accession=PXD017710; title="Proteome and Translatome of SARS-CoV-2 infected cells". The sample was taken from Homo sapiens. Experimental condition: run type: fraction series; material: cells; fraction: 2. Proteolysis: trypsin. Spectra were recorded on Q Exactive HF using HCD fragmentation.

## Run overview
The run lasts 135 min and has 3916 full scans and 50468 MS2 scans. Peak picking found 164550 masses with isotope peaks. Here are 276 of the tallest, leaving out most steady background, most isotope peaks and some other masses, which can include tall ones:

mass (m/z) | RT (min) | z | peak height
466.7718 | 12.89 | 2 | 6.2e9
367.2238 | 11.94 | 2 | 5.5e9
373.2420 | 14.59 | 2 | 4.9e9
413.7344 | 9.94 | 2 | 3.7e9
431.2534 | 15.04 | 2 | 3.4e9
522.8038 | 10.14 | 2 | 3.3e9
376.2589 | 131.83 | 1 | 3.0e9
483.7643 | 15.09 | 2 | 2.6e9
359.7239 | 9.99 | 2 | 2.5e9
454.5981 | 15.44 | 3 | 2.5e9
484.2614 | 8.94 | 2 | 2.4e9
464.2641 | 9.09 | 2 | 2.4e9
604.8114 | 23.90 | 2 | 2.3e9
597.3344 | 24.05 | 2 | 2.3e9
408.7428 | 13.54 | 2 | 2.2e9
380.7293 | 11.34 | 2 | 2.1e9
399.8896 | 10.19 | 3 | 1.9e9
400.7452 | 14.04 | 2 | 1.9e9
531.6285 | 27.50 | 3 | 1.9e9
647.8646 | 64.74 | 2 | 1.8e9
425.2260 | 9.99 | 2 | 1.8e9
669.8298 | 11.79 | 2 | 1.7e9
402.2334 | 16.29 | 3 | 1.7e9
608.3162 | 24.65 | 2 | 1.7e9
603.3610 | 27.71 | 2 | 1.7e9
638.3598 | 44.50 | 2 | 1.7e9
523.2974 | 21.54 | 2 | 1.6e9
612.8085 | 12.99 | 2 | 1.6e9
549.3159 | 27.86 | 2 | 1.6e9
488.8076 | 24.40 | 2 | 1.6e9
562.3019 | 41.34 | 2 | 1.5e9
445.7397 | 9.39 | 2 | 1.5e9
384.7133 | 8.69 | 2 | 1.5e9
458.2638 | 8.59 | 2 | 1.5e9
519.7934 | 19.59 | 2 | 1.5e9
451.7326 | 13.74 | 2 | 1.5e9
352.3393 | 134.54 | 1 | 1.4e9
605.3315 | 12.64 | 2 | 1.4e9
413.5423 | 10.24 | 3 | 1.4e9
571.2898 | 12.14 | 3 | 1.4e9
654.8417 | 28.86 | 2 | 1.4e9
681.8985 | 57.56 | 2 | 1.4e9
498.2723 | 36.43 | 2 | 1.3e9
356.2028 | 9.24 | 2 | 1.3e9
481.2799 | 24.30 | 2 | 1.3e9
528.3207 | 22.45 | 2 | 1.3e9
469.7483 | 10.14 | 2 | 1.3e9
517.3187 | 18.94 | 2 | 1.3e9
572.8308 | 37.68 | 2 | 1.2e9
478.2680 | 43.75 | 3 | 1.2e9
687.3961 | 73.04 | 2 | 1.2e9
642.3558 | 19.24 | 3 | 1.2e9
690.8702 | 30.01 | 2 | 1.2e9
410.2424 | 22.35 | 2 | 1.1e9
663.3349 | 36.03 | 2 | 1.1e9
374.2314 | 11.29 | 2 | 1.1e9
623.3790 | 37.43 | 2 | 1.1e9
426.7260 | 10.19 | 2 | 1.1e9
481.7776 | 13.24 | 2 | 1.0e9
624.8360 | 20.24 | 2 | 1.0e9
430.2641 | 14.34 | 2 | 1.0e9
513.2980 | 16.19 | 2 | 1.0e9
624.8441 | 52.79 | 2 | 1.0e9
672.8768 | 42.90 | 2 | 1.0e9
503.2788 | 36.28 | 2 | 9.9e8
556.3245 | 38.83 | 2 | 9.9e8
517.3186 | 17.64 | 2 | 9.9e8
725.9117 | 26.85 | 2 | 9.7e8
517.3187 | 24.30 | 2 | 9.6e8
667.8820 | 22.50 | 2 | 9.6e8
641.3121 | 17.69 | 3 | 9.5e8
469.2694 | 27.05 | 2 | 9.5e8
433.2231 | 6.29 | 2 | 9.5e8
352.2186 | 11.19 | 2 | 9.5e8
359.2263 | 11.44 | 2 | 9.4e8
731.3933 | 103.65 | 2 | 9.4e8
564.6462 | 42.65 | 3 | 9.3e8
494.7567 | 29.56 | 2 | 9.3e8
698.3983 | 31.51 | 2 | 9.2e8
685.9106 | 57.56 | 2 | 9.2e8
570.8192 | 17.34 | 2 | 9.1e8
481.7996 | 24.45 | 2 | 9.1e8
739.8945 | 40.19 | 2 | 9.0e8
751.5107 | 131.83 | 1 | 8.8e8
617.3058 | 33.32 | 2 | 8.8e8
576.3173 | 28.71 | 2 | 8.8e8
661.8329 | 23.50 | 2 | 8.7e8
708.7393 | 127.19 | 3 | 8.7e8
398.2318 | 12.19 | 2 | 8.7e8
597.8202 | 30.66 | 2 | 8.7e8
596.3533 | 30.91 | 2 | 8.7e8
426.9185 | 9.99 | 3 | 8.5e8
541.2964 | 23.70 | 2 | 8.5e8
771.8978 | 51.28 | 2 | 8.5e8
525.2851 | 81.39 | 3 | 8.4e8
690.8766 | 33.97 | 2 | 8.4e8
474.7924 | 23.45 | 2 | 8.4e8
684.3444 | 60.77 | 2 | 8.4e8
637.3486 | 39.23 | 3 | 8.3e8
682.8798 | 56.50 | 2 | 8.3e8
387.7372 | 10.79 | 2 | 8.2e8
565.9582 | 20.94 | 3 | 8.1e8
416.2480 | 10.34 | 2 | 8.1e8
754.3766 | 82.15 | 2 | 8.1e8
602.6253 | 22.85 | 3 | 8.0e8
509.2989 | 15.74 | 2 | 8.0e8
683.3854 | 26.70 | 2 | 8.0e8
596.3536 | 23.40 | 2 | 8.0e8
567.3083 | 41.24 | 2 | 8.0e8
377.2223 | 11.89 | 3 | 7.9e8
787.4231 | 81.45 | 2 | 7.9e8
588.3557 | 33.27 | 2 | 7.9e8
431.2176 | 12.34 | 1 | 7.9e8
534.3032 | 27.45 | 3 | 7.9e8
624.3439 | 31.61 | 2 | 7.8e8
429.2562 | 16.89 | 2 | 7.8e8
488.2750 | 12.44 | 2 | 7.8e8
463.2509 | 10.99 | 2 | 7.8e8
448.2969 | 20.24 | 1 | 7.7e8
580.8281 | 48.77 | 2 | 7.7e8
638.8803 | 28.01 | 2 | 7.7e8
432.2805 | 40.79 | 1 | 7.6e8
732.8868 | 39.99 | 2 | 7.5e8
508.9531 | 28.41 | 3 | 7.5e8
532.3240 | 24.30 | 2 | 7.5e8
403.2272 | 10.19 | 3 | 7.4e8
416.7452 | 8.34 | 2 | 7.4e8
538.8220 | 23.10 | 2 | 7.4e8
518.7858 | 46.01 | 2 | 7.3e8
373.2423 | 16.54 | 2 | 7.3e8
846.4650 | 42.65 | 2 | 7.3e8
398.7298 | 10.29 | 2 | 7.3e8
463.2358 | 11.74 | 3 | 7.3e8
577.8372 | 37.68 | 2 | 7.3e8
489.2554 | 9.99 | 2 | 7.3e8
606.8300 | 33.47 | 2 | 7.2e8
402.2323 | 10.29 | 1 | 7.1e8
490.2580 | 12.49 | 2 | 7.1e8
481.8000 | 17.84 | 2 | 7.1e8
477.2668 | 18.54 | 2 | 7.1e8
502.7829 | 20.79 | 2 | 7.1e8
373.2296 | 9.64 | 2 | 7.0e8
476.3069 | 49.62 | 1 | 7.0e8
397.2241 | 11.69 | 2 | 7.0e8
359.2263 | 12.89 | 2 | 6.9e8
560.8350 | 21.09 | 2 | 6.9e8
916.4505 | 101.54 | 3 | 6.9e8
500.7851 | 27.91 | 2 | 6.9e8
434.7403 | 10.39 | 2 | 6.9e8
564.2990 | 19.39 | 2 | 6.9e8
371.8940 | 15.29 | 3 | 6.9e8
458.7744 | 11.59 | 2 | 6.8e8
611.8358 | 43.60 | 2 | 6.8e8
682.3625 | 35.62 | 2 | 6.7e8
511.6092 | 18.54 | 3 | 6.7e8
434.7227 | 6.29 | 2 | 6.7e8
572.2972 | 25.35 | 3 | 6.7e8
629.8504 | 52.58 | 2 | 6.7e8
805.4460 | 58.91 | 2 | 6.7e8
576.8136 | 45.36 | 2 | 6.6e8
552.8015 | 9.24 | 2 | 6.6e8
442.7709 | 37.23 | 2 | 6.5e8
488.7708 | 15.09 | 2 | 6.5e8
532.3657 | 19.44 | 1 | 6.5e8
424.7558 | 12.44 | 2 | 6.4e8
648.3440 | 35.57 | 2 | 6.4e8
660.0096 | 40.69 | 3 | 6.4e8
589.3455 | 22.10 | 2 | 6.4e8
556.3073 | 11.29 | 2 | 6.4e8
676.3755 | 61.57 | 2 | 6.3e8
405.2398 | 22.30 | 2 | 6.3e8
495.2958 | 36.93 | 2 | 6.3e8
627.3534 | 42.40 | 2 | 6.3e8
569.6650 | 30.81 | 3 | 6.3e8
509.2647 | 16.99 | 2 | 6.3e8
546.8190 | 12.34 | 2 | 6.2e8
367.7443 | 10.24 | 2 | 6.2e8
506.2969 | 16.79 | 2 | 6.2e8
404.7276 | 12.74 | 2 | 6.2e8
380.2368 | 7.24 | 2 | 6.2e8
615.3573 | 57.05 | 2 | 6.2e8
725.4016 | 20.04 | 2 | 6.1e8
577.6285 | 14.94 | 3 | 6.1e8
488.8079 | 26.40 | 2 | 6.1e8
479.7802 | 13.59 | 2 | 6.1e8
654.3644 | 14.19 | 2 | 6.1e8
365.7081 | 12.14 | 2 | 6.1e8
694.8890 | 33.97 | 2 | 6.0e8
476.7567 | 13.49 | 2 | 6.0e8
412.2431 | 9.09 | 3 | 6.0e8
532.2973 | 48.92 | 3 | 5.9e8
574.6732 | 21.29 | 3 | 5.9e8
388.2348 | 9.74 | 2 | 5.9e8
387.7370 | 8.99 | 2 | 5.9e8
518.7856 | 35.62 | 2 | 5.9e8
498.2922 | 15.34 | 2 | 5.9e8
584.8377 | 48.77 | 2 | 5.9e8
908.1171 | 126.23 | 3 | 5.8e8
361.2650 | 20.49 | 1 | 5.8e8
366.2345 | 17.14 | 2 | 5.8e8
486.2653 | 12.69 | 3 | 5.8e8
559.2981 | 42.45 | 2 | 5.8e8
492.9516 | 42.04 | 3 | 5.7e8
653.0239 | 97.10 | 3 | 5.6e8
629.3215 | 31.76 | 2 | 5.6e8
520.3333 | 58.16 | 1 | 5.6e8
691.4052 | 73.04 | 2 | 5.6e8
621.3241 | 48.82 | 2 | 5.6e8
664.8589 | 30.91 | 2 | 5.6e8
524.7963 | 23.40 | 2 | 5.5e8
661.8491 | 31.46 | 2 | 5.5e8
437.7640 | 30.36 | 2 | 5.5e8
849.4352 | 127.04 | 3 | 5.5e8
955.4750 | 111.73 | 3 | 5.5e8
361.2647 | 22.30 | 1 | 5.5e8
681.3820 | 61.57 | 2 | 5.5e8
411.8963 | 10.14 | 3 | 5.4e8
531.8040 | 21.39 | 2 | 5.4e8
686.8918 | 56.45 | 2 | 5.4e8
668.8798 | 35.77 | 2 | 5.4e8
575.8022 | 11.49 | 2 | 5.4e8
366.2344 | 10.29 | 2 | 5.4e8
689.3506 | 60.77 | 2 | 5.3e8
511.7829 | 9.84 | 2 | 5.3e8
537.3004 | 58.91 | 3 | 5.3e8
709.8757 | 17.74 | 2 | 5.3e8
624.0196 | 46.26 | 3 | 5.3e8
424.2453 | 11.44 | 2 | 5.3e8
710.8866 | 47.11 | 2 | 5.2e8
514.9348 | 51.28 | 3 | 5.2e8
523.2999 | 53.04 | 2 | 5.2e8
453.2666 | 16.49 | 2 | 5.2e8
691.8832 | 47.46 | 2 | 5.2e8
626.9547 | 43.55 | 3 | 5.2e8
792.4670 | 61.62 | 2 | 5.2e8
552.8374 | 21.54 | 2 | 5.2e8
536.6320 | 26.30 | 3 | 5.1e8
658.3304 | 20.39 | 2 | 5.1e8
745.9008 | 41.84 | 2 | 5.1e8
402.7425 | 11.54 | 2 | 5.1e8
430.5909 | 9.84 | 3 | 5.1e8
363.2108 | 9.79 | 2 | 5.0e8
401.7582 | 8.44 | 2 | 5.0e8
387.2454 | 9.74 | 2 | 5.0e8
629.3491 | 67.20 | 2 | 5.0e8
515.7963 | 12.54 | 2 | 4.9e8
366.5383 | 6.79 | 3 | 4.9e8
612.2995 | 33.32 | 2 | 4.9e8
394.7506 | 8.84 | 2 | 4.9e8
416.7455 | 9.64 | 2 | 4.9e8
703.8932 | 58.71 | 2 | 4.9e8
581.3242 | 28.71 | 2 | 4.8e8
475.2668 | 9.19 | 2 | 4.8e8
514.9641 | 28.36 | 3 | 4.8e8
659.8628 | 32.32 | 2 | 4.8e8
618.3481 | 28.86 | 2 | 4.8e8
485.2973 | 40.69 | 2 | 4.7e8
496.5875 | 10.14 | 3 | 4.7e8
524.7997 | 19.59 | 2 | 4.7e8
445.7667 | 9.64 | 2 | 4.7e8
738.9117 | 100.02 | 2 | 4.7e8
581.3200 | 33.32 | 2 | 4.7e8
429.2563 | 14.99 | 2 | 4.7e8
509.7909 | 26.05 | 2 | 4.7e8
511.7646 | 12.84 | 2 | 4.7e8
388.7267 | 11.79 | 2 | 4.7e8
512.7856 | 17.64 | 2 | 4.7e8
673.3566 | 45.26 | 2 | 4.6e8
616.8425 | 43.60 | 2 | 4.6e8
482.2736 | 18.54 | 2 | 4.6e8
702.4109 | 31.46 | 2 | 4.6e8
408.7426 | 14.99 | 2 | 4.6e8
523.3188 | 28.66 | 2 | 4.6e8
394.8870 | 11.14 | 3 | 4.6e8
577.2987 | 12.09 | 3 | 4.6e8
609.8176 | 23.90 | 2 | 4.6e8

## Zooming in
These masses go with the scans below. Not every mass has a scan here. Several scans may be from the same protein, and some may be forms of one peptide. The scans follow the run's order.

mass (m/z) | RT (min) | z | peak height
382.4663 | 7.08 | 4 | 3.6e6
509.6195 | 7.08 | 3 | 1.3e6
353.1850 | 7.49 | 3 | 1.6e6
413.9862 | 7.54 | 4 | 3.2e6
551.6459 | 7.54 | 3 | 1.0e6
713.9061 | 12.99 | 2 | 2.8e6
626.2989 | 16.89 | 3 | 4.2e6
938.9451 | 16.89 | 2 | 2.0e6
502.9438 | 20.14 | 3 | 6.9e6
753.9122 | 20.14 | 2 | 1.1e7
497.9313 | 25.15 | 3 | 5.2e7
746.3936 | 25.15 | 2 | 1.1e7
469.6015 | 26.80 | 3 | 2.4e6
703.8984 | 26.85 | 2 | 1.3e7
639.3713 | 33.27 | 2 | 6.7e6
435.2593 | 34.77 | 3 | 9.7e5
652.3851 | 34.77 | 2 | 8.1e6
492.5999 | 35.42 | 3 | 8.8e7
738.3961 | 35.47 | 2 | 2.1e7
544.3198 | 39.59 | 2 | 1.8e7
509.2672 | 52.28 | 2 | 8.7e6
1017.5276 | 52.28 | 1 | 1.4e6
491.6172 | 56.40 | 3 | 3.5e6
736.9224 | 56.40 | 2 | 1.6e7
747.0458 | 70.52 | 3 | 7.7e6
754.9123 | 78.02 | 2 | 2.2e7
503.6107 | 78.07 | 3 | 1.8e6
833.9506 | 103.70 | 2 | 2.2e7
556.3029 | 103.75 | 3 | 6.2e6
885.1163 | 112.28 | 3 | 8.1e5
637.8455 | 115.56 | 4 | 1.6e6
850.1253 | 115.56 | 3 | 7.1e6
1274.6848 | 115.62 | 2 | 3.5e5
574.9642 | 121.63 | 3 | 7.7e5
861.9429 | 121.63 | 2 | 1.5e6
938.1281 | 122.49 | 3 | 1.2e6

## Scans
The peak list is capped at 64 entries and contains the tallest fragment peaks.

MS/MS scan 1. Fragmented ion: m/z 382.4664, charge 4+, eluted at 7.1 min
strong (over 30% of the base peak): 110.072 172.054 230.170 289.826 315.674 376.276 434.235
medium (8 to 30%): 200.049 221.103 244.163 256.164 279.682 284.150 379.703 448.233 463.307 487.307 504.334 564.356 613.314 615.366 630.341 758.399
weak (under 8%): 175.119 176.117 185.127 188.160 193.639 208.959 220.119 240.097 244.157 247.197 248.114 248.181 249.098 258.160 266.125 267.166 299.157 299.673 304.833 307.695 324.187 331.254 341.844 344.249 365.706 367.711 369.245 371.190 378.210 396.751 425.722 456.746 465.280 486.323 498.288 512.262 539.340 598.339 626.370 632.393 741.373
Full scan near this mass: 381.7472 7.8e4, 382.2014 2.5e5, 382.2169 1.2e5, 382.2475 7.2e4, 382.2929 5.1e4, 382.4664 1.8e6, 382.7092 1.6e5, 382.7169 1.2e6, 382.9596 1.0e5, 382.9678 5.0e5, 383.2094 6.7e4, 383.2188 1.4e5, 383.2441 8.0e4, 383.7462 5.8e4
Interpreted peaks: 315.674 b3^2+, 110.072 immonium H, 376.276 y1, 230.170 tag ion, 487.307 y2-NH3, 379.703 b4^2+, 630.341 b3, 504.334 y2, 448.233 b5^2+, 758.399 b4, 613.314 b3-NH3, 615.366 y3-NH3, 193.639 b1^2+, 258.160 b2^2+, 341.844 b6^3+, 371.190 b4-NH3^2+, 741.373 b4-NH3, 378.210 parent-NH3^4+, 266.125 internal QH, 299.157 b5^3+, 512.262 b6^2+, 632.393 y3, 498.288 b2-NH3, 486.323 y2-H2O, 244.157 y2-NH3^2+
Assignment: (+229.16)-REDQHQQK(+229.16) (almost certain, 99%)
Protein: Nuclear speckle splicing regulatory protein 1 (NSRP1, Q9H0G5)

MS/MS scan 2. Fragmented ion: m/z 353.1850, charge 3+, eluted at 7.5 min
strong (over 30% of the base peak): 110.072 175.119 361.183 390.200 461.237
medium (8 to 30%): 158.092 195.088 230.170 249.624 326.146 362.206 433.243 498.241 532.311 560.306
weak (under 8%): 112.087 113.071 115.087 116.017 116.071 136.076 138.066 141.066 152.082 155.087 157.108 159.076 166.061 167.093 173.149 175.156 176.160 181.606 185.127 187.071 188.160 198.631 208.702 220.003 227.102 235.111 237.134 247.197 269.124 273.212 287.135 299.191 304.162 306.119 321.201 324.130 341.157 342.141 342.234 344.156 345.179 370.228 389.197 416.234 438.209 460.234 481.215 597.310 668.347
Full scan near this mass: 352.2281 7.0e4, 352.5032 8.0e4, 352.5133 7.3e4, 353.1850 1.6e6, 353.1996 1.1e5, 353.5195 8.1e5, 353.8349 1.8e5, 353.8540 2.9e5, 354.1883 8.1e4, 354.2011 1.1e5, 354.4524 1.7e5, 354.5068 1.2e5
Interpreted peaks: 110.072 immonium H, 390.200 b1, 461.237 b2, 175.119 y1, 361.183 y3, 433.243 a2, 362.206 a1, 498.241 y4, 249.624 y4^2+, 230.170 tag ion, 560.306 b3, 158.092 y1-NH3, 195.088 internal HG, 532.311 a3, 112.087 immonium R-NH3, 159.076 internal GE-CO, 187.071 internal GE, 306.119 internal HGE-H2O, 481.215 y4-NH3, 344.156 y3-NH3, 668.347 y6, 324.130 internal HGE, 167.093 internal HG-CO, 597.310 y5, 304.162 y2, 287.135 y2-NH3, 157.108 y1-H2O, 237.134 internal VH
Assignment: (+229.16)-C(+57.02)AVHGER (almost certain, 99%)
Protein: E3 ubiquitin-protein ligase TRIM21 (TRIM21, P19474)

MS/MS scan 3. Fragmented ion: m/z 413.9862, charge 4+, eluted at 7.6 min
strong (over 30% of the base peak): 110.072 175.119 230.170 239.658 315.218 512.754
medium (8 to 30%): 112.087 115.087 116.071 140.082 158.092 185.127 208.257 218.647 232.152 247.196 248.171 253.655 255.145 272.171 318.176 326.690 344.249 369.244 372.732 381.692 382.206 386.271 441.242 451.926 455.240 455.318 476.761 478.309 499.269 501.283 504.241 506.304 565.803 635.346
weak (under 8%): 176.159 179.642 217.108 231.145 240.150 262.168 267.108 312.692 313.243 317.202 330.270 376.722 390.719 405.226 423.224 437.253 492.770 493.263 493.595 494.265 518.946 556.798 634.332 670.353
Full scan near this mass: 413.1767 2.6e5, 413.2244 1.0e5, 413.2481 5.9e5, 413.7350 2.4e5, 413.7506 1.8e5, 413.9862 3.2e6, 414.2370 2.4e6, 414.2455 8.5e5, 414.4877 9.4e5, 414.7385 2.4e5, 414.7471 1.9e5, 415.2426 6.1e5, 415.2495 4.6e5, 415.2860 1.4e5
Interpreted peaks: 230.170 tag ion, 110.072 immonium H, 175.119 y1, 512.754 b6^2+, 315.218 y3^2+, 272.171 y2, 506.304 b2-NH3, 255.145 y2-NH3, 158.092 y1-NH3, 455.318 internal K(+229.16)P, 112.087 immonium R-NH3, 326.690 b3^2+, 253.655 b2-NH3^2+, 318.176 b3-NH3^2+, 565.803 y7^2+, 501.283 y6^2+, 635.346 b3-NH3, 386.271 b1, 455.240 b5^2+, 382.206 b4-NH3^2+, 504.241 b6-NH3^2+, 372.732 y4^2+, 390.719 b4^2+, 267.108 internal HE, 423.224 y8^3+, 262.168 b2^2+, 437.253 y5^2+, 492.770 y6-NH3^2+, 634.332 y8^2+, 556.798 y7-H2O^2+
Assignment: (+229.16)-RHEQEDK(+229.16)PR (almost certain, 99%)
Protein: Nuclear speckle splicing regulatory protein 1 (NSRP1, Q9H0G5)

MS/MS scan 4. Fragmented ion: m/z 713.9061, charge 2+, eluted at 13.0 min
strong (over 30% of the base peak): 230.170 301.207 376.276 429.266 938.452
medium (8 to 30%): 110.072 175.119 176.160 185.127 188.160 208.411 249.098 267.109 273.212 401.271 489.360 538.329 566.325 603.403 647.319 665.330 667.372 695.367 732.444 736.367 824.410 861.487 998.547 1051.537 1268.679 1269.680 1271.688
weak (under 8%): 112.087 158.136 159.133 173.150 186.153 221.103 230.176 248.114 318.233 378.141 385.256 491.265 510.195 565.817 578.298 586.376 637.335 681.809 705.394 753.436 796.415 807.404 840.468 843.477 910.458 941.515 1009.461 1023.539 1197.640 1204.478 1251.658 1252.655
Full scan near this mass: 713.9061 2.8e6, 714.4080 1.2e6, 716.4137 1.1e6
Interpreted peaks: 230.170 tag ion, 301.207 b1, 429.266 b2, 376.276 y1, 938.452 b6, 566.325 b3, 732.444 y4, 695.367 b4, 273.212 a1, 603.403 y3, 861.487 y5, 538.329 a3, 824.410 b5, 998.547 y6, 489.360 y2, 110.072 immonium H, 401.271 a2, 249.098 internal HE-H2O, 267.109 internal HE, 1051.537 b7, 667.372 a4, 1023.539 a7, 796.415 a5, 910.458 a6, 510.195 internal HEEN, 843.477 y5-H2O, 491.265 y6-NH3^2+, 705.394 parent-NH3^2+, 586.376 y3-NH3
Assignment: (+229.16)-AQHEENIK(+229.16) (almost certain, 99%)
Protein: Protein GOLM2 (GOLM2, Q6P4E1)

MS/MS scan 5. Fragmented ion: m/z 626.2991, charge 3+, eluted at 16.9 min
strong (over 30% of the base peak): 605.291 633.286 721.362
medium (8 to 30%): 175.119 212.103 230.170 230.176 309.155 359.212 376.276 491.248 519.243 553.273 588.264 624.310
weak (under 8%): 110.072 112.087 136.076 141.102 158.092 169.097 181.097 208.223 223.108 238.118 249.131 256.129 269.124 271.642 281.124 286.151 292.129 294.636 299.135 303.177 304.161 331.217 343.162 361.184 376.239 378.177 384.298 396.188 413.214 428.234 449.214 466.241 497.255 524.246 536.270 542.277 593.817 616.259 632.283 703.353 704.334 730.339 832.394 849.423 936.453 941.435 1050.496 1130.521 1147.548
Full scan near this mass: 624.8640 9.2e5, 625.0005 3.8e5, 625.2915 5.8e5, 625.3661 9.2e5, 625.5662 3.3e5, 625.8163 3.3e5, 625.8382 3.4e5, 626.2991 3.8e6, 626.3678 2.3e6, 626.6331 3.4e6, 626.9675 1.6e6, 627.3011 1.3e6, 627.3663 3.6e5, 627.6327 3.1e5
Interpreted peaks: 633.286 b3, 721.362 y6, 605.291 a3, 230.170 tag ion, 519.243 b2, 359.212 b1, 175.119 y1, 624.310 y5, 553.273 y4, 309.155 internal NPP, 491.248 a2, 212.103 internal NP, 141.102 internal PA-CO, 286.151 y2-NH3, 936.453 y8, 256.129 internal PAS, 136.076 immonium Y, 169.097 internal PA, 704.334 y6-NH3, 396.188 internal PPNS, 331.217 a1, 1050.496 y9, 616.259 b3-NH3, 832.394 y7-NH3, 1147.548 y10, 730.339 b4, 299.135 internal PNS, 466.241 y3, 292.129 internal YQ, 158.092 y1-NH3, 524.246 internal PPNSQ, 238.118 internal PAS-H2O, 703.353 y6-H2O, 849.423 y7, 941.435 b6, 361.184 y6^2+, 449.214 y3-NH3, 303.177 y2, 1130.521 y10-NH3, 112.087 immonium R-NH3, 281.124 internal PNS-H2O
Assignment: (+229.16)-EC(+57.02)NPPNSQPASYQR (almost certain, 99%)
Protein: Peptidyl-prolyl cis-trans isomerase G (PPIG, Q13427)

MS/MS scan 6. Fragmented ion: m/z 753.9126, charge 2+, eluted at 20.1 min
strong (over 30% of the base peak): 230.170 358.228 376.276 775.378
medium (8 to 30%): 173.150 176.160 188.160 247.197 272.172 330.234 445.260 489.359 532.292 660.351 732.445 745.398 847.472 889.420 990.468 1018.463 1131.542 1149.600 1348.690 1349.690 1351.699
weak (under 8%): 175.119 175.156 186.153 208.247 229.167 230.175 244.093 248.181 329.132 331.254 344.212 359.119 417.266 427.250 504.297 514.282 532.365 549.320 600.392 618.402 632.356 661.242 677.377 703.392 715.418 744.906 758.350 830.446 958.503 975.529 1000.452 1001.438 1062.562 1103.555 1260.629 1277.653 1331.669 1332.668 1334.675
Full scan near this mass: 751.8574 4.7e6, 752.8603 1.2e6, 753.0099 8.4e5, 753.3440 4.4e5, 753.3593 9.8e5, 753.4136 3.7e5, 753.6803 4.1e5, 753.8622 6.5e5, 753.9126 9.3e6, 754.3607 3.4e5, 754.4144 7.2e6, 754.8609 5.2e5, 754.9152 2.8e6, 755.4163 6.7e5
Interpreted peaks: 230.170 tag ion, 376.276 y1, 358.228 b1, 775.378 b5, 489.359 y2, 1018.463 b7, 330.234 a1, 732.445 y4, 445.260 b2, 1149.600 y8, 889.420 b6, 990.468 a7, 532.292 b3, 660.351 b4, 1131.542 b8, 847.472 y5, 745.398 parent-NH3^2+, 417.266 a2, 618.402 y3, 1062.562 y7, 632.356 a4, 504.297 a3, 1001.438 b7-NH3, 744.906 parent-H2O^2+, 715.418 y4-NH3, 600.392 y3-H2O, 244.093 internal QD, 514.282 b3-H2O, 758.350 b5-NH3, 958.503 y6-NH3, 1103.555 a8, 975.529 y6, 1000.452 b7-H2O, 359.119 internal DNE, 830.446 y5-NH3, 427.250 b2-H2O
Assignment: (+229.16)-QSSQDNELK(+229.16) (almost certain, 99%)
Protein: Peptidyl-prolyl cis-trans isomerase G (PPIG, Q13427)

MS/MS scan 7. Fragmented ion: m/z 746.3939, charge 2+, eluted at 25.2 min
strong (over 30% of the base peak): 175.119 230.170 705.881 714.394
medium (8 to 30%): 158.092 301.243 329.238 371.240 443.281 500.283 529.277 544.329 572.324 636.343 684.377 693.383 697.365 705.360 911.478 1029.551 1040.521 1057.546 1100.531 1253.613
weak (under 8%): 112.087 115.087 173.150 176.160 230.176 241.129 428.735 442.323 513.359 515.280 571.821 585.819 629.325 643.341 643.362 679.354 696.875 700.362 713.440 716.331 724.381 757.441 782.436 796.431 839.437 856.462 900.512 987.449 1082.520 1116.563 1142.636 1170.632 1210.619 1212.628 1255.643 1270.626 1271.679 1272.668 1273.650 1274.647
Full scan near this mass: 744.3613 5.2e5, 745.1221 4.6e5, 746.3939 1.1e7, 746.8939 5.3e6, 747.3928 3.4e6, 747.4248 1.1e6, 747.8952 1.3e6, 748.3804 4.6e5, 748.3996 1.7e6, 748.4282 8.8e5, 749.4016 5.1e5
Interpreted peaks: 714.394 parent-CH4SO^2+, 230.170 tag ion, 175.119 y1, 329.238 b1, 301.243 a1, 572.324 b3, 1040.521 b7-NH3, 371.240 y3-CH4SO, 158.092 y1-NH3, 1029.551 a7, 1057.546 b7, 911.478 b6-NH3, 544.329 a3, 529.277 b7^2+, 443.281 b2, 500.283 y4-CH4SO, 1142.636 a8, 782.436 b5-NH3, 112.087 immonium R-NH3, 643.362 b4, 629.325 y5-CH4SO, 585.819 b8^2+, 1170.632 b8, 856.462 y7-CH4SO
Assignment: (+229.16)-VNEAREELM(+15.99)R (almost certain, 99%)
Protein: ADP-ribosylation factor 1 (ARF1, P84077) (or a close relative)

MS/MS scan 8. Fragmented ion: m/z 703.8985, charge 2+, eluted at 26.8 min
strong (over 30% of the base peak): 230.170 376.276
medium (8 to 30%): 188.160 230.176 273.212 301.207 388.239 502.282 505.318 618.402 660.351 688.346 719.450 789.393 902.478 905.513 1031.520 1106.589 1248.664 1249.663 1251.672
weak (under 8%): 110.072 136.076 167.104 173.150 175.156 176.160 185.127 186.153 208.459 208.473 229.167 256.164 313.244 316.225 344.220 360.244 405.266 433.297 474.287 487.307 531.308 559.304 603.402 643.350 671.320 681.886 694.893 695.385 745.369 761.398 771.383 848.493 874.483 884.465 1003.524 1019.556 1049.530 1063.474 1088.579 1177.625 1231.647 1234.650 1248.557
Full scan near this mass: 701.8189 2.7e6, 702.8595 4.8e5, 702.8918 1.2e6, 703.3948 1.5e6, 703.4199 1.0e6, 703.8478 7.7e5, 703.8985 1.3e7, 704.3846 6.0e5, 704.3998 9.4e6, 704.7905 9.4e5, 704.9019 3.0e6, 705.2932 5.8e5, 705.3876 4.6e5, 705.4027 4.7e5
Interpreted peaks: 230.170 tag ion, 376.276 y1, 688.346 b5, 301.207 b1, 789.393 b6, 273.212 a1, 505.318 y2, 719.450 y4, 1031.520 b8, 660.351 a5, 388.239 b2, 902.478 b7, 618.402 y3, 502.282 b3, 1106.589 y8, 905.513 y6, 559.304 b4, 360.244 a2, 761.398 a6, 474.287 a3, 694.893 parent-H2O^2+, 874.483 a7, 771.383 b6-H2O, 1019.556 y7, 695.385 parent-NH3^2+, 884.465 b7-H2O, 1003.524 a8, 848.493 y5, 531.308 a4, 487.307 y2-H2O, 1088.579 y8-H2O, 671.320 b5-NH3
Assignment: (+229.16)-ASNGETLEK(+229.16) (almost certain, 99%)
Protein: Migration and invasion enhancer 1 (MIEN1, Q9BRT3)

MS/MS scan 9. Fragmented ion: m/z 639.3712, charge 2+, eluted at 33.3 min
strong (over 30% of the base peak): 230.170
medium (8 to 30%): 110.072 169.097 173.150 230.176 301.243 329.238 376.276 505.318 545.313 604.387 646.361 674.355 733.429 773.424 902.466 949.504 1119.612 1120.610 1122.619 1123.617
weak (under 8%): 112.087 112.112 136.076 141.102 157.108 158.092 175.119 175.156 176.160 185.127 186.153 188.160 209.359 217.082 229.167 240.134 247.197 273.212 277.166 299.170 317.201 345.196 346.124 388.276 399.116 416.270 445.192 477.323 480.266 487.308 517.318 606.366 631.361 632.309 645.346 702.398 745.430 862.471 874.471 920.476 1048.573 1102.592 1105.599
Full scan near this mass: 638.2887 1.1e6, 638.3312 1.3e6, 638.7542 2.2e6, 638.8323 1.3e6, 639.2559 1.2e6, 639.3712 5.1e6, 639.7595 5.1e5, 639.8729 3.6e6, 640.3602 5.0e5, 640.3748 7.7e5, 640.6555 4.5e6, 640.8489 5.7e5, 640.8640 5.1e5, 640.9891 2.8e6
Interpreted peaks: 230.170 tag ion, 674.355 b4, 376.276 y1, 301.243 a1, 949.504 y6, 329.238 b1, 505.318 y2, 545.313 b3, 604.387 y3, 902.466 b6, 773.424 b5, 646.361 a4, 733.429 y4, 416.270 b2, 517.318 a3, 862.471 y5, 346.124 internal SEE, 745.430 a5, 388.276 a2, 874.471 a6, 487.308 y2-H2O, 445.192 internal SEEV
Assignment: (+229.16)-VSEEVEK(+229.16) (almost certain, 99%)
Protein: Protein AATF (AATF, Q9NY61)

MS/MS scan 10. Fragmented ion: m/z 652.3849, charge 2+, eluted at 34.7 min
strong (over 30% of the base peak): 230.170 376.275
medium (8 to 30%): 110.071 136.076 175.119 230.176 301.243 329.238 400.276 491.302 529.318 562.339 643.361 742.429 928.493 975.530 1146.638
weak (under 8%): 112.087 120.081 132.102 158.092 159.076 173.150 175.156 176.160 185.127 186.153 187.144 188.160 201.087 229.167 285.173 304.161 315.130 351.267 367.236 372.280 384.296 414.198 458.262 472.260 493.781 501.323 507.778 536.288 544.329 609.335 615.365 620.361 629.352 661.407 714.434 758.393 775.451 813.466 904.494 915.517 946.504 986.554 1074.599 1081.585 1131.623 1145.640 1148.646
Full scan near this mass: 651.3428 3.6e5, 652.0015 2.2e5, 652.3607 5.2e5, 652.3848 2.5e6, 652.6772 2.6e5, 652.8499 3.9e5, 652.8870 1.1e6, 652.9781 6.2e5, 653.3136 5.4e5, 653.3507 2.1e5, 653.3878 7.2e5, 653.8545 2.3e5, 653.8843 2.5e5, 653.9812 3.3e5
Interpreted peaks: 230.170 tag ion, 376.275 y1, 329.238 b1, 643.361 b4, 301.243 a1, 529.318 b3, 400.276 b2, 562.339 y3, 928.493 b7, 975.530 y7, 742.429 b5, 491.302 y2, 661.407 y4, 714.434 a5, 775.451 y5, 501.323 a3, 813.466 b6, 615.365 a4, 904.494 y6, 315.130 internal AEN, 372.280 a2, 201.087 internal AE, 414.198 internal AENV, 544.329 y3-H2O
Assignment: (+229.16)-VAENVADK(+229.16) (almost certain, 99%)
Protein: Protein GOLM2 (GOLM2, Q6P4E1)

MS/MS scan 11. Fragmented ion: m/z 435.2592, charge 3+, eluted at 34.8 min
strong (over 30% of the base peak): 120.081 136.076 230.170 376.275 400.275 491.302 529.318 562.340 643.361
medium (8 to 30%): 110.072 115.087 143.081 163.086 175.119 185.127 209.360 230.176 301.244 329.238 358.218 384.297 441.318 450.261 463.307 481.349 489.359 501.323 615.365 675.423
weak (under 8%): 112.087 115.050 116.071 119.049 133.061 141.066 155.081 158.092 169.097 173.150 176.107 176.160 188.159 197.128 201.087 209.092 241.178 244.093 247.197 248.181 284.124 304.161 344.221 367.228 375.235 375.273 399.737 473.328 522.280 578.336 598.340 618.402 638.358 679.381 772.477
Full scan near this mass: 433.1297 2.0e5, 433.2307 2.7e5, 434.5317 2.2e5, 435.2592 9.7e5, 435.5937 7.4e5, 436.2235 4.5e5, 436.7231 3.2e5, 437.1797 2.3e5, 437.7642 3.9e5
The same neutral mass as scan 10, at another charge and at about the same time. Shared peaks include that scan's b1, b2, b3, b4, y1, y2 and y3.
Interpreted peaks: 376.275 y1, 230.170 tag ion, 643.361 b4, 529.318 b3, 491.302 y2, 400.275 b2, 562.340 y3, 329.238 b1, 615.365 a4, 301.244 a1, 501.323 a3
Assignment: (+229.16)-VAENVADK(+229.16) (almost certain, 99%)
Protein: Protein GOLM2 (GOLM2, Q6P4E1)

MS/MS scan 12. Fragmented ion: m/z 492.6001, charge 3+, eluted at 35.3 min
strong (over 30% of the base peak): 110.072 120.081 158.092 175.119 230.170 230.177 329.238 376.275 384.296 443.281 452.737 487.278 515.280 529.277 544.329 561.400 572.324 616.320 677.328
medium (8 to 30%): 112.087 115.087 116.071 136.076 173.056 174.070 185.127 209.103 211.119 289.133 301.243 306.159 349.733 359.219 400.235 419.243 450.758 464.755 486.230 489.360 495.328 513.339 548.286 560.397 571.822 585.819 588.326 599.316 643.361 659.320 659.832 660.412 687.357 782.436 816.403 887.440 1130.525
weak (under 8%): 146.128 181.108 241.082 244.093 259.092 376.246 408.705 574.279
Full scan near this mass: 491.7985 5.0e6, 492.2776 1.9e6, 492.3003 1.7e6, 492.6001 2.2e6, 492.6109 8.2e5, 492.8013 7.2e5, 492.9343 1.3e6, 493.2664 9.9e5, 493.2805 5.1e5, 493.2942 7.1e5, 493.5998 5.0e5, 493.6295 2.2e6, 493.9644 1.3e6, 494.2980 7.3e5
Relative to scan 7, the neutral mass is about 15.99 Da lighter. Recurring here: that scan's b1, b2, b3, b4, b7^2+, b8^2+ and y1.
Interpreted peaks: 175.119 y1, 230.170 tag ion, 443.281 b2, 572.324 b3, 529.277 b7^2+, 452.737 y7^2+, 677.328 y5, 544.329 a3, 329.238 b1, 158.092 y1-NH3, 419.243 y3, 548.286 y4, 112.087 immonium R-NH3, 301.243 a1, 289.133 y2-NH3, 306.159 y2, 400.235 b5^2+, 486.230 internal EARE, 643.361 b4, 585.819 b8^2+, 816.403 y6-NH3, 659.320 y5-H2O, 887.440 y7-NH3, 1130.525 y9-NH3, 464.755 b6^2+, 782.436 b5-NH3, 244.093 internal NE, 259.092 internal EE, 408.705 y6-NH3^2+, 574.279 y9^2+, 241.082 internal EE-H2O
Assignment: (+229.16)-VNEAREELMR (almost certain, 99%)
Protein: ADP-ribosylation factor 1 (ARF1, P84077) (or a close relative)

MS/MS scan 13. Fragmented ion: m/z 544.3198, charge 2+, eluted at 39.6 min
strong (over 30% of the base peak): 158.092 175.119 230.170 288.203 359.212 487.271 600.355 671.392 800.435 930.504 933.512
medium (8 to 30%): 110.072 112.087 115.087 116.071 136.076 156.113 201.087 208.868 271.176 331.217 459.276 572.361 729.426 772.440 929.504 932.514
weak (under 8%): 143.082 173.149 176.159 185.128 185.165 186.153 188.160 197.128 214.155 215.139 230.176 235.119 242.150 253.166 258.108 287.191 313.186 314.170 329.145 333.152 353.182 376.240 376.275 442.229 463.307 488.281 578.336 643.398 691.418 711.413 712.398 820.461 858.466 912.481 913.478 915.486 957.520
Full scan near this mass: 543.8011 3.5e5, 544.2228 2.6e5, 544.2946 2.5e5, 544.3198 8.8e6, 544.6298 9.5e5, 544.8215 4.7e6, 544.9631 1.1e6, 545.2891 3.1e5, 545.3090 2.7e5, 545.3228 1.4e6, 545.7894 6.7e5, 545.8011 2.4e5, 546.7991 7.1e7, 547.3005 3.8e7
Interpreted peaks: 288.203 y2, 175.119 y1, 487.271 b2, 600.355 b3, 671.392 b4, 230.170 tag ion, 800.435 b5, 158.092 y1-NH3, 359.212 b1, 572.361 a3, 271.176 y2-NH3, 729.426 y6, 331.217 a1, 772.440 a5, 112.087 immonium R-NH3, 201.087 internal AE, 459.276 a2, 488.281 y4, 643.398 a4, 185.128 internal LA, 242.150 internal QL, 313.186 internal QLA, 314.170 internal LAE, 712.398 y6-NH3, 214.155 internal QL-CO, 442.229 internal QLAE, 711.413 y6-H2O
Assignment: (+229.16)-EQLAELR (almost certain, 98%)
Protein: Protein GOLM2 (GOLM2, Q6P4E1)

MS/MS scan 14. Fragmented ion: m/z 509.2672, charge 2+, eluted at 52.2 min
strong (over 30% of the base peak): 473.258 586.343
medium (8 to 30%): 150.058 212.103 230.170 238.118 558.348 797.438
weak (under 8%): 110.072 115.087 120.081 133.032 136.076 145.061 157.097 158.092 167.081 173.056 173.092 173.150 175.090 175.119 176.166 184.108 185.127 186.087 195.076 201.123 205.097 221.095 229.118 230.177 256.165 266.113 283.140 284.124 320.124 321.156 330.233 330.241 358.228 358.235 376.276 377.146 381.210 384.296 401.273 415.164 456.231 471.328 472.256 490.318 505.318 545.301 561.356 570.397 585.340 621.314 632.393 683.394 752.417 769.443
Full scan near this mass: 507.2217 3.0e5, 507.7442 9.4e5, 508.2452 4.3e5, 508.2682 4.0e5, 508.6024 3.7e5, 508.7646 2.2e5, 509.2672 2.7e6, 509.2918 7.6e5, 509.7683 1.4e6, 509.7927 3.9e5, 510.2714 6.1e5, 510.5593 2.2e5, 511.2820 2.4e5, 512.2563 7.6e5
Interpreted peaks: 473.258 b2, 586.343 b3, 150.058 y1, 212.103 internal PN, 230.170 tag ion, 797.438 b5, 558.348 a3, 358.228 b1, 221.095 y2, 769.443 a5, 283.140 internal PNA, 184.108 internal PN-CO, 683.394 b4, 415.164 y4-NH3, 158.092 internal NA-CO, 330.233 a1, 229.118 internal DL, 186.087 internal NA, 456.231 b2-NH3, 201.123 internal DL-CO
Assignment: (+229.16)-QDLPNAM (almost certain, 99%)
Protein: ADP-ribosylation factor 1 (ARF1, P84077) (or a close relative)

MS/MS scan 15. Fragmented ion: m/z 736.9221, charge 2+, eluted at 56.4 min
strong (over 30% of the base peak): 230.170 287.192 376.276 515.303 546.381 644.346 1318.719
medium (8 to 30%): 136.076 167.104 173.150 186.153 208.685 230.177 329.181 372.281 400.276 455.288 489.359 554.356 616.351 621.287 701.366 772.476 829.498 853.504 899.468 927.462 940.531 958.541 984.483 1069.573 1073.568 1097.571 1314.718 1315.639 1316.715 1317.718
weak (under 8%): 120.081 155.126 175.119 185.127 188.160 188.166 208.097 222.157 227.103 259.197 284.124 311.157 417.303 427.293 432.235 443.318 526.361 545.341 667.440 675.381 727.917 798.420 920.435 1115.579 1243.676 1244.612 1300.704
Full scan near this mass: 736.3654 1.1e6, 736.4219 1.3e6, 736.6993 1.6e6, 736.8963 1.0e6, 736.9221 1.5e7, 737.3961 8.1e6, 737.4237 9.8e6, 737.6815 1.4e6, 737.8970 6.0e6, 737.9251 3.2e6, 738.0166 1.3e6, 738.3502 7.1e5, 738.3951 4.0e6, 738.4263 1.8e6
Interpreted peaks: 515.303 b3, 230.170 tag ion, 376.276 y1, 287.192 b1, 546.381 y3, 644.346 b4, 829.498 y6, 372.281 a2, 701.366 b5, 958.541 y7, 772.476 y5, 927.462 b7, 984.483 b8, 400.276 b2, 616.351 a4, 1073.568 y8, 489.359 y2, 899.468 a7, 940.531 y7-H2O, 1097.571 b9, 1069.573 a9, 284.124 internal EGP, 259.197 a1, 727.917 parent-H2O^2+, 227.103 internal PE, 798.420 b6
Assignment: (+229.16)-GIDEGPEGLK(+229.16) (almost certain, 99%)
Protein: Glycerol-3-phosphate dehydrogenase 1-like protein (GPD1L, Q8N335)

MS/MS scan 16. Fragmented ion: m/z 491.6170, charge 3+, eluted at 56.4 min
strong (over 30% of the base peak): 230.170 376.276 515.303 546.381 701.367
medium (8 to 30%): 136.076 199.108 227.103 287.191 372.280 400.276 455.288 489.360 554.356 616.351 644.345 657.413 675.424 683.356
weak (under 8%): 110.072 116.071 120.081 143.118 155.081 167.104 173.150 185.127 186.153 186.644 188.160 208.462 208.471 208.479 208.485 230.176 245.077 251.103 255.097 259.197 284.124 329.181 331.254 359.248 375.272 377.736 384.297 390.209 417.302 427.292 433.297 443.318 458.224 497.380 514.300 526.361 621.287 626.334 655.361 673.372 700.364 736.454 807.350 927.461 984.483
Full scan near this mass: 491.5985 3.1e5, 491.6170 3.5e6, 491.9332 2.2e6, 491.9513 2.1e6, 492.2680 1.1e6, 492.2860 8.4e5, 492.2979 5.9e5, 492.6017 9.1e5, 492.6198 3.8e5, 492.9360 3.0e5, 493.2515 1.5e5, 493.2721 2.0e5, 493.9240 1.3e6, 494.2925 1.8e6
Same neutral mass as scan 15, at another charge and at about the same time. The peaks in common include that scan's b3, b4, b5, b7, b8, y1, y2 and y3.
Interpreted peaks: 376.276 y1, 515.303 b3, 701.367 b5, 230.170 tag ion, 546.381 y3, 644.345 b4, 657.413 y4-H2O, 227.103 internal PE, 400.276 b2, 489.360 y2, 675.424 y4, 683.356 b5-H2O, 287.191 b1, 616.351 a4, 199.108 internal PE-CO, 372.280 a2, 284.124 internal EGP, 155.081 internal GP, 673.372 a5, 984.483 b8, 259.197 a1, 377.736 y5-H2O^2+, 359.248 y1-NH3, 245.077 internal DE, 927.461 b7, 626.334 b4-H2O
Assignment: (+229.16)-GIDEGPEGLK(+229.16) (almost certain, 99%)
Protein: Glycerol-3-phosphate dehydrogenase 1-like protein (GPD1L, Q8N335)

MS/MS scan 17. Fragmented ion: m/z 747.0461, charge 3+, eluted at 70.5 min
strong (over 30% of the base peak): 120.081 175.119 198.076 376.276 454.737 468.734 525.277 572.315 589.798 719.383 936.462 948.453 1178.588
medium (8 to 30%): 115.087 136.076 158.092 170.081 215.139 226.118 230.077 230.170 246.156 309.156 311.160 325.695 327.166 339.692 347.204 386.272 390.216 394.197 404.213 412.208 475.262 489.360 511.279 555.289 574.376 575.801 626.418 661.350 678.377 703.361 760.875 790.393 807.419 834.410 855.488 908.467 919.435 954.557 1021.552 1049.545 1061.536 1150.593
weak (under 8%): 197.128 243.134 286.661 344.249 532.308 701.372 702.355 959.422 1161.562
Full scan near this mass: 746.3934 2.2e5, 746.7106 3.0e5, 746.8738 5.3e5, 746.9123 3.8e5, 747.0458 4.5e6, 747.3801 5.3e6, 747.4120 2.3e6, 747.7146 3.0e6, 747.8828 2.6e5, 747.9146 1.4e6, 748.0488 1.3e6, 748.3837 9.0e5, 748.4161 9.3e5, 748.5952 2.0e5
Interpreted peaks: 719.383 y6, 468.734 b5^2+, 589.798 b7^2+, 572.315 y5, 936.462 b5, 175.119 y1, 120.081 immonium F, 1178.588 b7, 948.453 y8, 525.277 b6^2+, 226.118 internal PQ, 760.875 b10^2+, 919.435 b5-NH3, 230.170 tag ion, 1150.593 a7, 834.410 y7, 404.213 b4^2+, 790.393 b4-NH3, 908.467 a5, 661.350 b3-NH3, 555.289 y5-NH3, 807.419 b4, 1049.545 b6, 339.692 b3^2+, 327.166 internal PQT, 136.076 immonium Y, 1061.536 y9, 347.204 y3, 215.139 internal EL-CO, 703.361 b9^2+, 158.092 y1-NH3, 475.262 y4, 1021.552 a6, 246.156 y2, 386.272 b1, 309.156 internal PQT-H2O, 678.377 b3, 230.077 internal ND, 532.308 b2-NH3, 701.372 y6-H2O, 243.134 internal EL, 702.355 y6-NH3, 1161.562 b7-NH3, 286.661 y5^2+
Assignment: (+229.16)-RYEEELEINDFPQTAR (almost certain, 99%)
Protein: Probable ATP-dependent RNA helicase DDX46 (DDX46, Q7L014)

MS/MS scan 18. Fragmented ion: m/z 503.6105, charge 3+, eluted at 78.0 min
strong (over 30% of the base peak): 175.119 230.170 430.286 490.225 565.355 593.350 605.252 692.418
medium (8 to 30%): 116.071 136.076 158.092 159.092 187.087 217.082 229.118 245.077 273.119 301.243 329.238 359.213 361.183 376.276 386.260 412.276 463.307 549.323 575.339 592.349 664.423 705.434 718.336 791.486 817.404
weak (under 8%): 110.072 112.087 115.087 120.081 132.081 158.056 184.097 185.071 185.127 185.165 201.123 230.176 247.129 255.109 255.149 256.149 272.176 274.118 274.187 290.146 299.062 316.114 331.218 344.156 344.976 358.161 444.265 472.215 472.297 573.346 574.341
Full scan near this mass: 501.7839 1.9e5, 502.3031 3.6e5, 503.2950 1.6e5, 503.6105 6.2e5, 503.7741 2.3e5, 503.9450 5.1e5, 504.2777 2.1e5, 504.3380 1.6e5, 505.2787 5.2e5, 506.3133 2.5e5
Interpreted peaks: 593.350 b3, 175.119 y1, 430.286 b2, 692.418 b4, 605.252 y5, 490.225 y4, 230.170 tag ion, 565.355 a3, 329.238 b1, 718.336 y6, 136.076 immonium Y, 361.183 y3, 575.339 b3-H2O, 664.423 a4, 158.092 y1-NH3, 245.077 internal DE, 301.243 a1, 273.119 y2-NH3, 791.486 b5, 412.276 b2-H2O, 229.118 internal LD, 217.082 internal DE-CO, 817.404 y7, 472.215 y4-H2O, 344.156 y3-NH3, 201.123 internal LD-CO, 112.087 immonium R-NH3, 290.146 y2, 358.161 internal LDE, 316.114 internal DEA
Assignment: (+229.16)-VTYVVLDEADR (almost certain, 99%)
Protein: Probable ATP-dependent RNA helicase DDX46 (DDX46, Q7L014)

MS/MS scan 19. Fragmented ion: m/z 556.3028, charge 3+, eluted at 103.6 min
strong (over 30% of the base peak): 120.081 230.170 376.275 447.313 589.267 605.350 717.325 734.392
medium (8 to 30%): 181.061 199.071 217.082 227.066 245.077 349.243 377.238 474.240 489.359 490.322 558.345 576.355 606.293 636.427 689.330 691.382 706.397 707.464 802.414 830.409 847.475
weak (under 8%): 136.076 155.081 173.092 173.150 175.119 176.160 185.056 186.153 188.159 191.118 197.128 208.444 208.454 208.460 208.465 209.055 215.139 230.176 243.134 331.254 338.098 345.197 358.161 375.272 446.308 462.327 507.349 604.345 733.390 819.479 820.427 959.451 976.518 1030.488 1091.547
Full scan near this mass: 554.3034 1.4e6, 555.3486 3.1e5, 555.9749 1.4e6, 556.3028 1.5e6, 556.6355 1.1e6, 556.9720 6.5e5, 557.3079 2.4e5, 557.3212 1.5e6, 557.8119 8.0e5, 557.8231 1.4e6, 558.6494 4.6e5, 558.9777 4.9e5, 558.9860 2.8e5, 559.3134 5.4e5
Interpreted peaks: 605.350 b3, 376.275 y1, 734.392 b4, 447.313 y2, 230.170 tag ion, 120.081 immonium F, 706.397 a4, 377.238 b1, 691.382 y4, 576.355 y3, 847.475 b5, 490.322 b2, 245.077 internal DE, 227.066 internal DE-H2O, 217.082 internal DE-CO, 802.414 y5-H2O, 558.345 y3-H2O, 349.243 a1, 819.479 a5, 1091.547 b7, 215.139 internal EL-CO, 243.134 internal EL, 820.427 y5, 462.327 a2, 976.518 b6, 358.161 internal LDE
Assignment: (+229.16)-FLDELEDEAK(+229.16) (almost certain, 99%)
Protein: Cytochrome c oxidase assembly factor 3 homolog, mitochondrial (COA3, Q9Y2R0)

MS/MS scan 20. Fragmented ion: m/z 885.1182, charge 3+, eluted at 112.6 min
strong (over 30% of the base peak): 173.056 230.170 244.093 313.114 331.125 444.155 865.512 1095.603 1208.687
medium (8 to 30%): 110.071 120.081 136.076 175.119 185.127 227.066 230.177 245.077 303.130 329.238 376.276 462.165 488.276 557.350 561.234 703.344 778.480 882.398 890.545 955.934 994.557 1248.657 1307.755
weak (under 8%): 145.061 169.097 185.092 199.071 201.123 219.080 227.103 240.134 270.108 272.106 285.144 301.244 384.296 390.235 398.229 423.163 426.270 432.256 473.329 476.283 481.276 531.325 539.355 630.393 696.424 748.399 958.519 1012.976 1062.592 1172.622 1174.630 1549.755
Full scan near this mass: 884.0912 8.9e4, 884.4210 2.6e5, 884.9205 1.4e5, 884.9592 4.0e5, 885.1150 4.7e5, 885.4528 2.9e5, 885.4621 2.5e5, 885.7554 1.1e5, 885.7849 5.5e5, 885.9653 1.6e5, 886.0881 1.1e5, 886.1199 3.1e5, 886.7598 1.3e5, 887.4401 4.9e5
Interpreted peaks: 244.093 internal GEG, 230.170 tag ion, 882.398 b14^2+, 120.081 immonium F, 703.344 b10^2+, 175.119 y1, 890.545 y8, 1248.657 y12, 488.276 b6^2+, 557.350 b3, 955.934 b15^2+, 329.238 b1, 696.424 b4-NH3, 531.325 y5, 432.256 y4, 1062.592 y10, 958.519 b6-NH3, 630.393 y6, 301.244 a1, 1549.755 y15
Assignment: (+229.16)-VIDRFDEGEDGEGDFLVVGSIR (almost certain, 99%)
Protein: Protein AATF (AATF, Q9NY61)

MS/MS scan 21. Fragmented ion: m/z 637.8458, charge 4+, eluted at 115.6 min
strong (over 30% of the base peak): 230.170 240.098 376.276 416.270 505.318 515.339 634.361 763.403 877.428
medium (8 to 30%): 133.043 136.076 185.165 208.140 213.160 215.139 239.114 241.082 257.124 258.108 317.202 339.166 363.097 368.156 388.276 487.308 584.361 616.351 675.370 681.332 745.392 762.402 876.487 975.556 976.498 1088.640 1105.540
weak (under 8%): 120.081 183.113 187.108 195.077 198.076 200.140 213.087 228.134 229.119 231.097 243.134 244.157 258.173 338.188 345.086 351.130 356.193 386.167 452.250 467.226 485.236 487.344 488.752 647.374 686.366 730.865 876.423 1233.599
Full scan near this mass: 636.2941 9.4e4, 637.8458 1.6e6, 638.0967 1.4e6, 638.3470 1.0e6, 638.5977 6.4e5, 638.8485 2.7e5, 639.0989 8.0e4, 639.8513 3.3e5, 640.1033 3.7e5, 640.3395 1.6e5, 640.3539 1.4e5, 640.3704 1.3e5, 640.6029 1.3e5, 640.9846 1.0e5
Interpreted peaks: 877.428 b6, 515.339 b3, 376.276 y1, 416.270 b2, 505.318 y2, 230.170 tag ion, 634.361 y3, 763.403 y4, 240.098 internal EQ-H2O, 133.043 immonium C(cam), 976.498 b7, 876.487 y5, 1105.540 b8, 675.370 b4, 317.202 b1, 368.156 internal EQQ-H2O, 975.556 y6, 363.097 internal C(+57.02)SD, 745.392 y4-H2O, 213.160 internal VI, 257.124 internal QQ, 185.165 internal VI-CO, 487.308 y2-H2O, 388.276 a2, 258.108 internal EQ, 616.351 y3-H2O, 1088.640 y7, 215.139 internal IE-CO, 762.402 b5, 229.119 internal VE, 487.344 a3, 228.134 internal QV, 243.134 internal IE, 200.140 internal QV-CO, 386.167 internal EQQ, 1233.599 b9, 485.236 internal VEQQ, 356.193 internal QQV, 647.374 a4, 345.086 internal C(+57.02)SD-H2O, 244.157 y2-H2O^2+
Assignment: (+229.16)-SVVC(+57.02)SDVEQQVIVIEEEK(+229.16) (almost certain, 99%)
Protein: Probable ATP-dependent RNA helicase DDX46 (DDX46, Q7L014)

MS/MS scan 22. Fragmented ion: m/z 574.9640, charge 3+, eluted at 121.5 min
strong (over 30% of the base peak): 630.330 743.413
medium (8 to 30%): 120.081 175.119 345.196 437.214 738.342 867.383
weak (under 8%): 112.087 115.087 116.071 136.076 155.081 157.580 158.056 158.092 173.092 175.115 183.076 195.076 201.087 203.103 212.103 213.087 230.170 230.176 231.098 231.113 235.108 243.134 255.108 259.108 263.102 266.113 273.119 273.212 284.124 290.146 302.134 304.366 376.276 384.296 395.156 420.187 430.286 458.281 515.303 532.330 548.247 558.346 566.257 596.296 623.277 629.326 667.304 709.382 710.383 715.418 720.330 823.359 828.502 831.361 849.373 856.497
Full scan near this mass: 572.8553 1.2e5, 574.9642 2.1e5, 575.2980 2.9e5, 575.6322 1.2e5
Interpreted peaks: 630.330 b4, 743.413 b5, 175.119 y1, 437.214 y3, 738.342 y6, 867.383 y7, 120.081 immonium F, 345.196 b1, 667.304 y5, 230.170 tag ion, 566.257 y4, 158.092 y1-NH3, 849.373 y7-H2O, 155.081 internal AT-H2O, 273.119 y2-NH3, 458.281 b2, 183.076 internal EA-H2O, 231.098 internal TE, 284.124 internal EAT-H2O, 515.303 b3, 420.187 y3-NH3, 715.418 a5, 173.092 internal AT, 203.103 internal TE-CO, 290.146 y2, 213.087 internal TE-H2O, 548.247 y4-H2O, 263.102 internal FD, 856.497 b6, 720.330 y6-H2O, 201.087 internal EA, 243.134 internal IE, 430.286 a2, 112.087 immonium R-NH3, 235.108 internal FD-CO, 828.502 a6, 302.134 internal EAT
Assignment: (+229.16)-DLGDLIEATEFDR (almost certain, 99%)
Protein: TELO2-interacting protein 2 (TTI2, Q6NXR4)

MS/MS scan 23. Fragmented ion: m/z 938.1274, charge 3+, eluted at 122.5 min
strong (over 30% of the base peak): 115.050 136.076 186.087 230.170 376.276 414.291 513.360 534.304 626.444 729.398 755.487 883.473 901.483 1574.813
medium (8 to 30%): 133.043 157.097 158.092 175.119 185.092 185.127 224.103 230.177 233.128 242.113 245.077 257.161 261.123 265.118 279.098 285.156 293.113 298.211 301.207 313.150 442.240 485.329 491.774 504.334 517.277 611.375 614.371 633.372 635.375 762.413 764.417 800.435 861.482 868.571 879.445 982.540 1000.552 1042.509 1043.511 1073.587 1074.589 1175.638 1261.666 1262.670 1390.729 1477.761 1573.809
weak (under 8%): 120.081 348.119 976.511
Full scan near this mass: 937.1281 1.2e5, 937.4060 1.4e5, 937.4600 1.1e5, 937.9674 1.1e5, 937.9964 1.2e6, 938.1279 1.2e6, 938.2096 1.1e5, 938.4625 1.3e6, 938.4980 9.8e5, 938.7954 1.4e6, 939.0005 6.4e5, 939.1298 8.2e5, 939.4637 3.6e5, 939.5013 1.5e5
Interpreted peaks: 136.076 immonium Y, 883.473 b7-H2O, 729.398 b5, 230.170 tag ion, 376.276 y1, 901.483 b7, 414.291 b2, 800.435 b6, 301.207 b1, 504.334 y2, 1043.511 y6 isotope, 635.375 y3, 982.540 b8-H2O, 614.371 b4, 1000.552 b8, 1042.509 y6, 879.445 y5, 485.329 b3, 764.417 y4
Assignment: (+229.16)-ALAEDATVYEYDSIYDEMQK(+229.16) (almost certain, 99%)
Protein: Nuclear speckle splicing regulatory protein 1 (NSRP1, Q9H0G5)

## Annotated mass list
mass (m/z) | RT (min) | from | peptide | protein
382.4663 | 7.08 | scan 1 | (+229.16)-REDQHQQK(+229.16) | NSRP1
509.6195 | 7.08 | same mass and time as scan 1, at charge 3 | (+229.16)-REDQHQQK(+229.16) | NSRP1
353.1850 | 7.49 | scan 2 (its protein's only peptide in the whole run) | (+229.16)-C(+57.02)AVHGER | TRIM21 (rests on one peptide)
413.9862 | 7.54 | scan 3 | (+229.16)-RHEQEDK(+229.16)PR | NSRP1
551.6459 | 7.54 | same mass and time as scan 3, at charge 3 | (+229.16)-RHEQEDK(+229.16)PR | NSRP1
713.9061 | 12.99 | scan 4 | (+229.16)-AQHEENIK(+229.16) | GOLM2
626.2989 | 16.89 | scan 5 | (+229.16)-EC(+57.02)NPPNSQPASYQR | PPIG
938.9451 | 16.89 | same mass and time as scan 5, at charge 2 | (+229.16)-EC(+57.02)NPPNSQPASYQR | PPIG
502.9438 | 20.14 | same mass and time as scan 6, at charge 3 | (+229.16)-QSSQDNELK(+229.16) | PPIG
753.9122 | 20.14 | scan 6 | (+229.16)-QSSQDNELK(+229.16) | PPIG
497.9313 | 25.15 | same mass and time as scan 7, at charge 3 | (+229.16)-VNEAREELM(+15.99)R | ARF1 (or a close relative)
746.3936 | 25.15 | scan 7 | (+229.16)-VNEAREELM(+15.99)R | ARF1 (or a close relative)
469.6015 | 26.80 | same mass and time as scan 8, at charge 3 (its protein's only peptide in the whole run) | (+229.16)-ASNGETLEK(+229.16) | MIEN1 (rests on one peptide)
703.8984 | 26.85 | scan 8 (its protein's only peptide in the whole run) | (+229.16)-ASNGETLEK(+229.16) | MIEN1 (rests on one peptide)
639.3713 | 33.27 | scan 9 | (+229.16)-VSEEVEK(+229.16) | AATF
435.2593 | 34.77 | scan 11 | (+229.16)-VAENVADK(+229.16) | GOLM2
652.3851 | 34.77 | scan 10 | (+229.16)-VAENVADK(+229.16) | GOLM2
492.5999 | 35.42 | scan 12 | (+229.16)-VNEAREELMR | ARF1 (or a close relative)
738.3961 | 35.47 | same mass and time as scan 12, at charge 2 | (+229.16)-VNEAREELMR | ARF1 (or a close relative)
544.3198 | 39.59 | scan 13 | (+229.16)-EQLAELR | GOLM2
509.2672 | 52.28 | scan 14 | (+229.16)-QDLPNAM | ARF1 (or a close relative)
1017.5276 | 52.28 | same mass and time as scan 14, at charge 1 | (+229.16)-QDLPNAM | ARF1 (or a close relative)
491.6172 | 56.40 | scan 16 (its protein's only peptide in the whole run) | (+229.16)-GIDEGPEGLK(+229.16) | GPD1L (rests on one peptide)
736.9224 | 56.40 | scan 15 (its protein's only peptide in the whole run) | (+229.16)-GIDEGPEGLK(+229.16) | GPD1L (rests on one peptide)
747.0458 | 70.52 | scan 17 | (+229.16)-RYEEELEINDFPQTAR | DDX46
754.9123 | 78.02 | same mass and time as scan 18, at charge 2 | (+229.16)-VTYVVLDEADR | DDX46
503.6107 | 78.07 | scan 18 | (+229.16)-VTYVVLDEADR | DDX46
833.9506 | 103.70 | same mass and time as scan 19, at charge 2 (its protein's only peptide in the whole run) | (+229.16)-FLDELEDEAK(+229.16) | COA3 (rests on one peptide)
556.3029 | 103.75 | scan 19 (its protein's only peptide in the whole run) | (+229.16)-FLDELEDEAK(+229.16) | COA3 (rests on one peptide)
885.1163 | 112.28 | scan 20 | (+229.16)-VIDRFDEGEDGEGDFLVVGSIR | AATF
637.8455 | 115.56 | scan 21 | (+229.16)-SVVC(+57.02)SDVEQQVIVIEEEK(+229.16) | DDX46
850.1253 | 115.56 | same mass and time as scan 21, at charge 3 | (+229.16)-SVVC(+57.02)SDVEQQVIVIEEEK(+229.16) | DDX46
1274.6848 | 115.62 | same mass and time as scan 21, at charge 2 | (+229.16)-SVVC(+57.02)SDVEQQVIVIEEEK(+229.16) | DDX46
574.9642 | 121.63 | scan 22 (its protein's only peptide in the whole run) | (+229.16)-DLGDLIEATEFDR | TTI2 (rests on one peptide)
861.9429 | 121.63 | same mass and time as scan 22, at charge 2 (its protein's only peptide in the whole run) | (+229.16)-DLGDLIEATEFDR | TTI2 (rests on one peptide)
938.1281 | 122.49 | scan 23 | (+229.16)-ALAEDATVYEYDSIYDEMQK(+229.16) | NSRP1

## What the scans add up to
- Scans 1, 3 and 23: 3 peptides of Nuclear speckle splicing regulatory protein 1 (NSRP1, Q9H0G5). These scans cover residues 65-84, 316-323 and 358-366 of its 558 residues.
- Scans 4, 10, 11 and 13: 3 peptides of Protein GOLM2 (GOLM2, Q6P4E1). These scans cover residues 128-134, 174-181 and 220-227 of its 436 residues.
- Scans 5 and 6: 2 peptides of Peptidyl-prolyl cis-trans isomerase G (PPIG, Q13427). These scans cover residues 309-322 and 694-702 of its 754 residues.
- Scans 7, 12 and 14: 2 peptides of ADP-ribosylation factor 1 (ARF1, P84077). These scans cover residues 100-109 and 128-134 of its 181 residues. Each could also come from a close relative.
- Scans 9 and 20: 2 peptides of Protein AATF (AATF, Q9NY61). These scans cover residues 36-57 and 217-223 of its 560 residues.
- Scans 17, 18 and 21: 3 peptides of Probable ATP-dependent RNA helicase DDX46 (DDX46, Q7L014). These scans cover residues 523-533, 587-604 and 931-946 of its 1031 residues.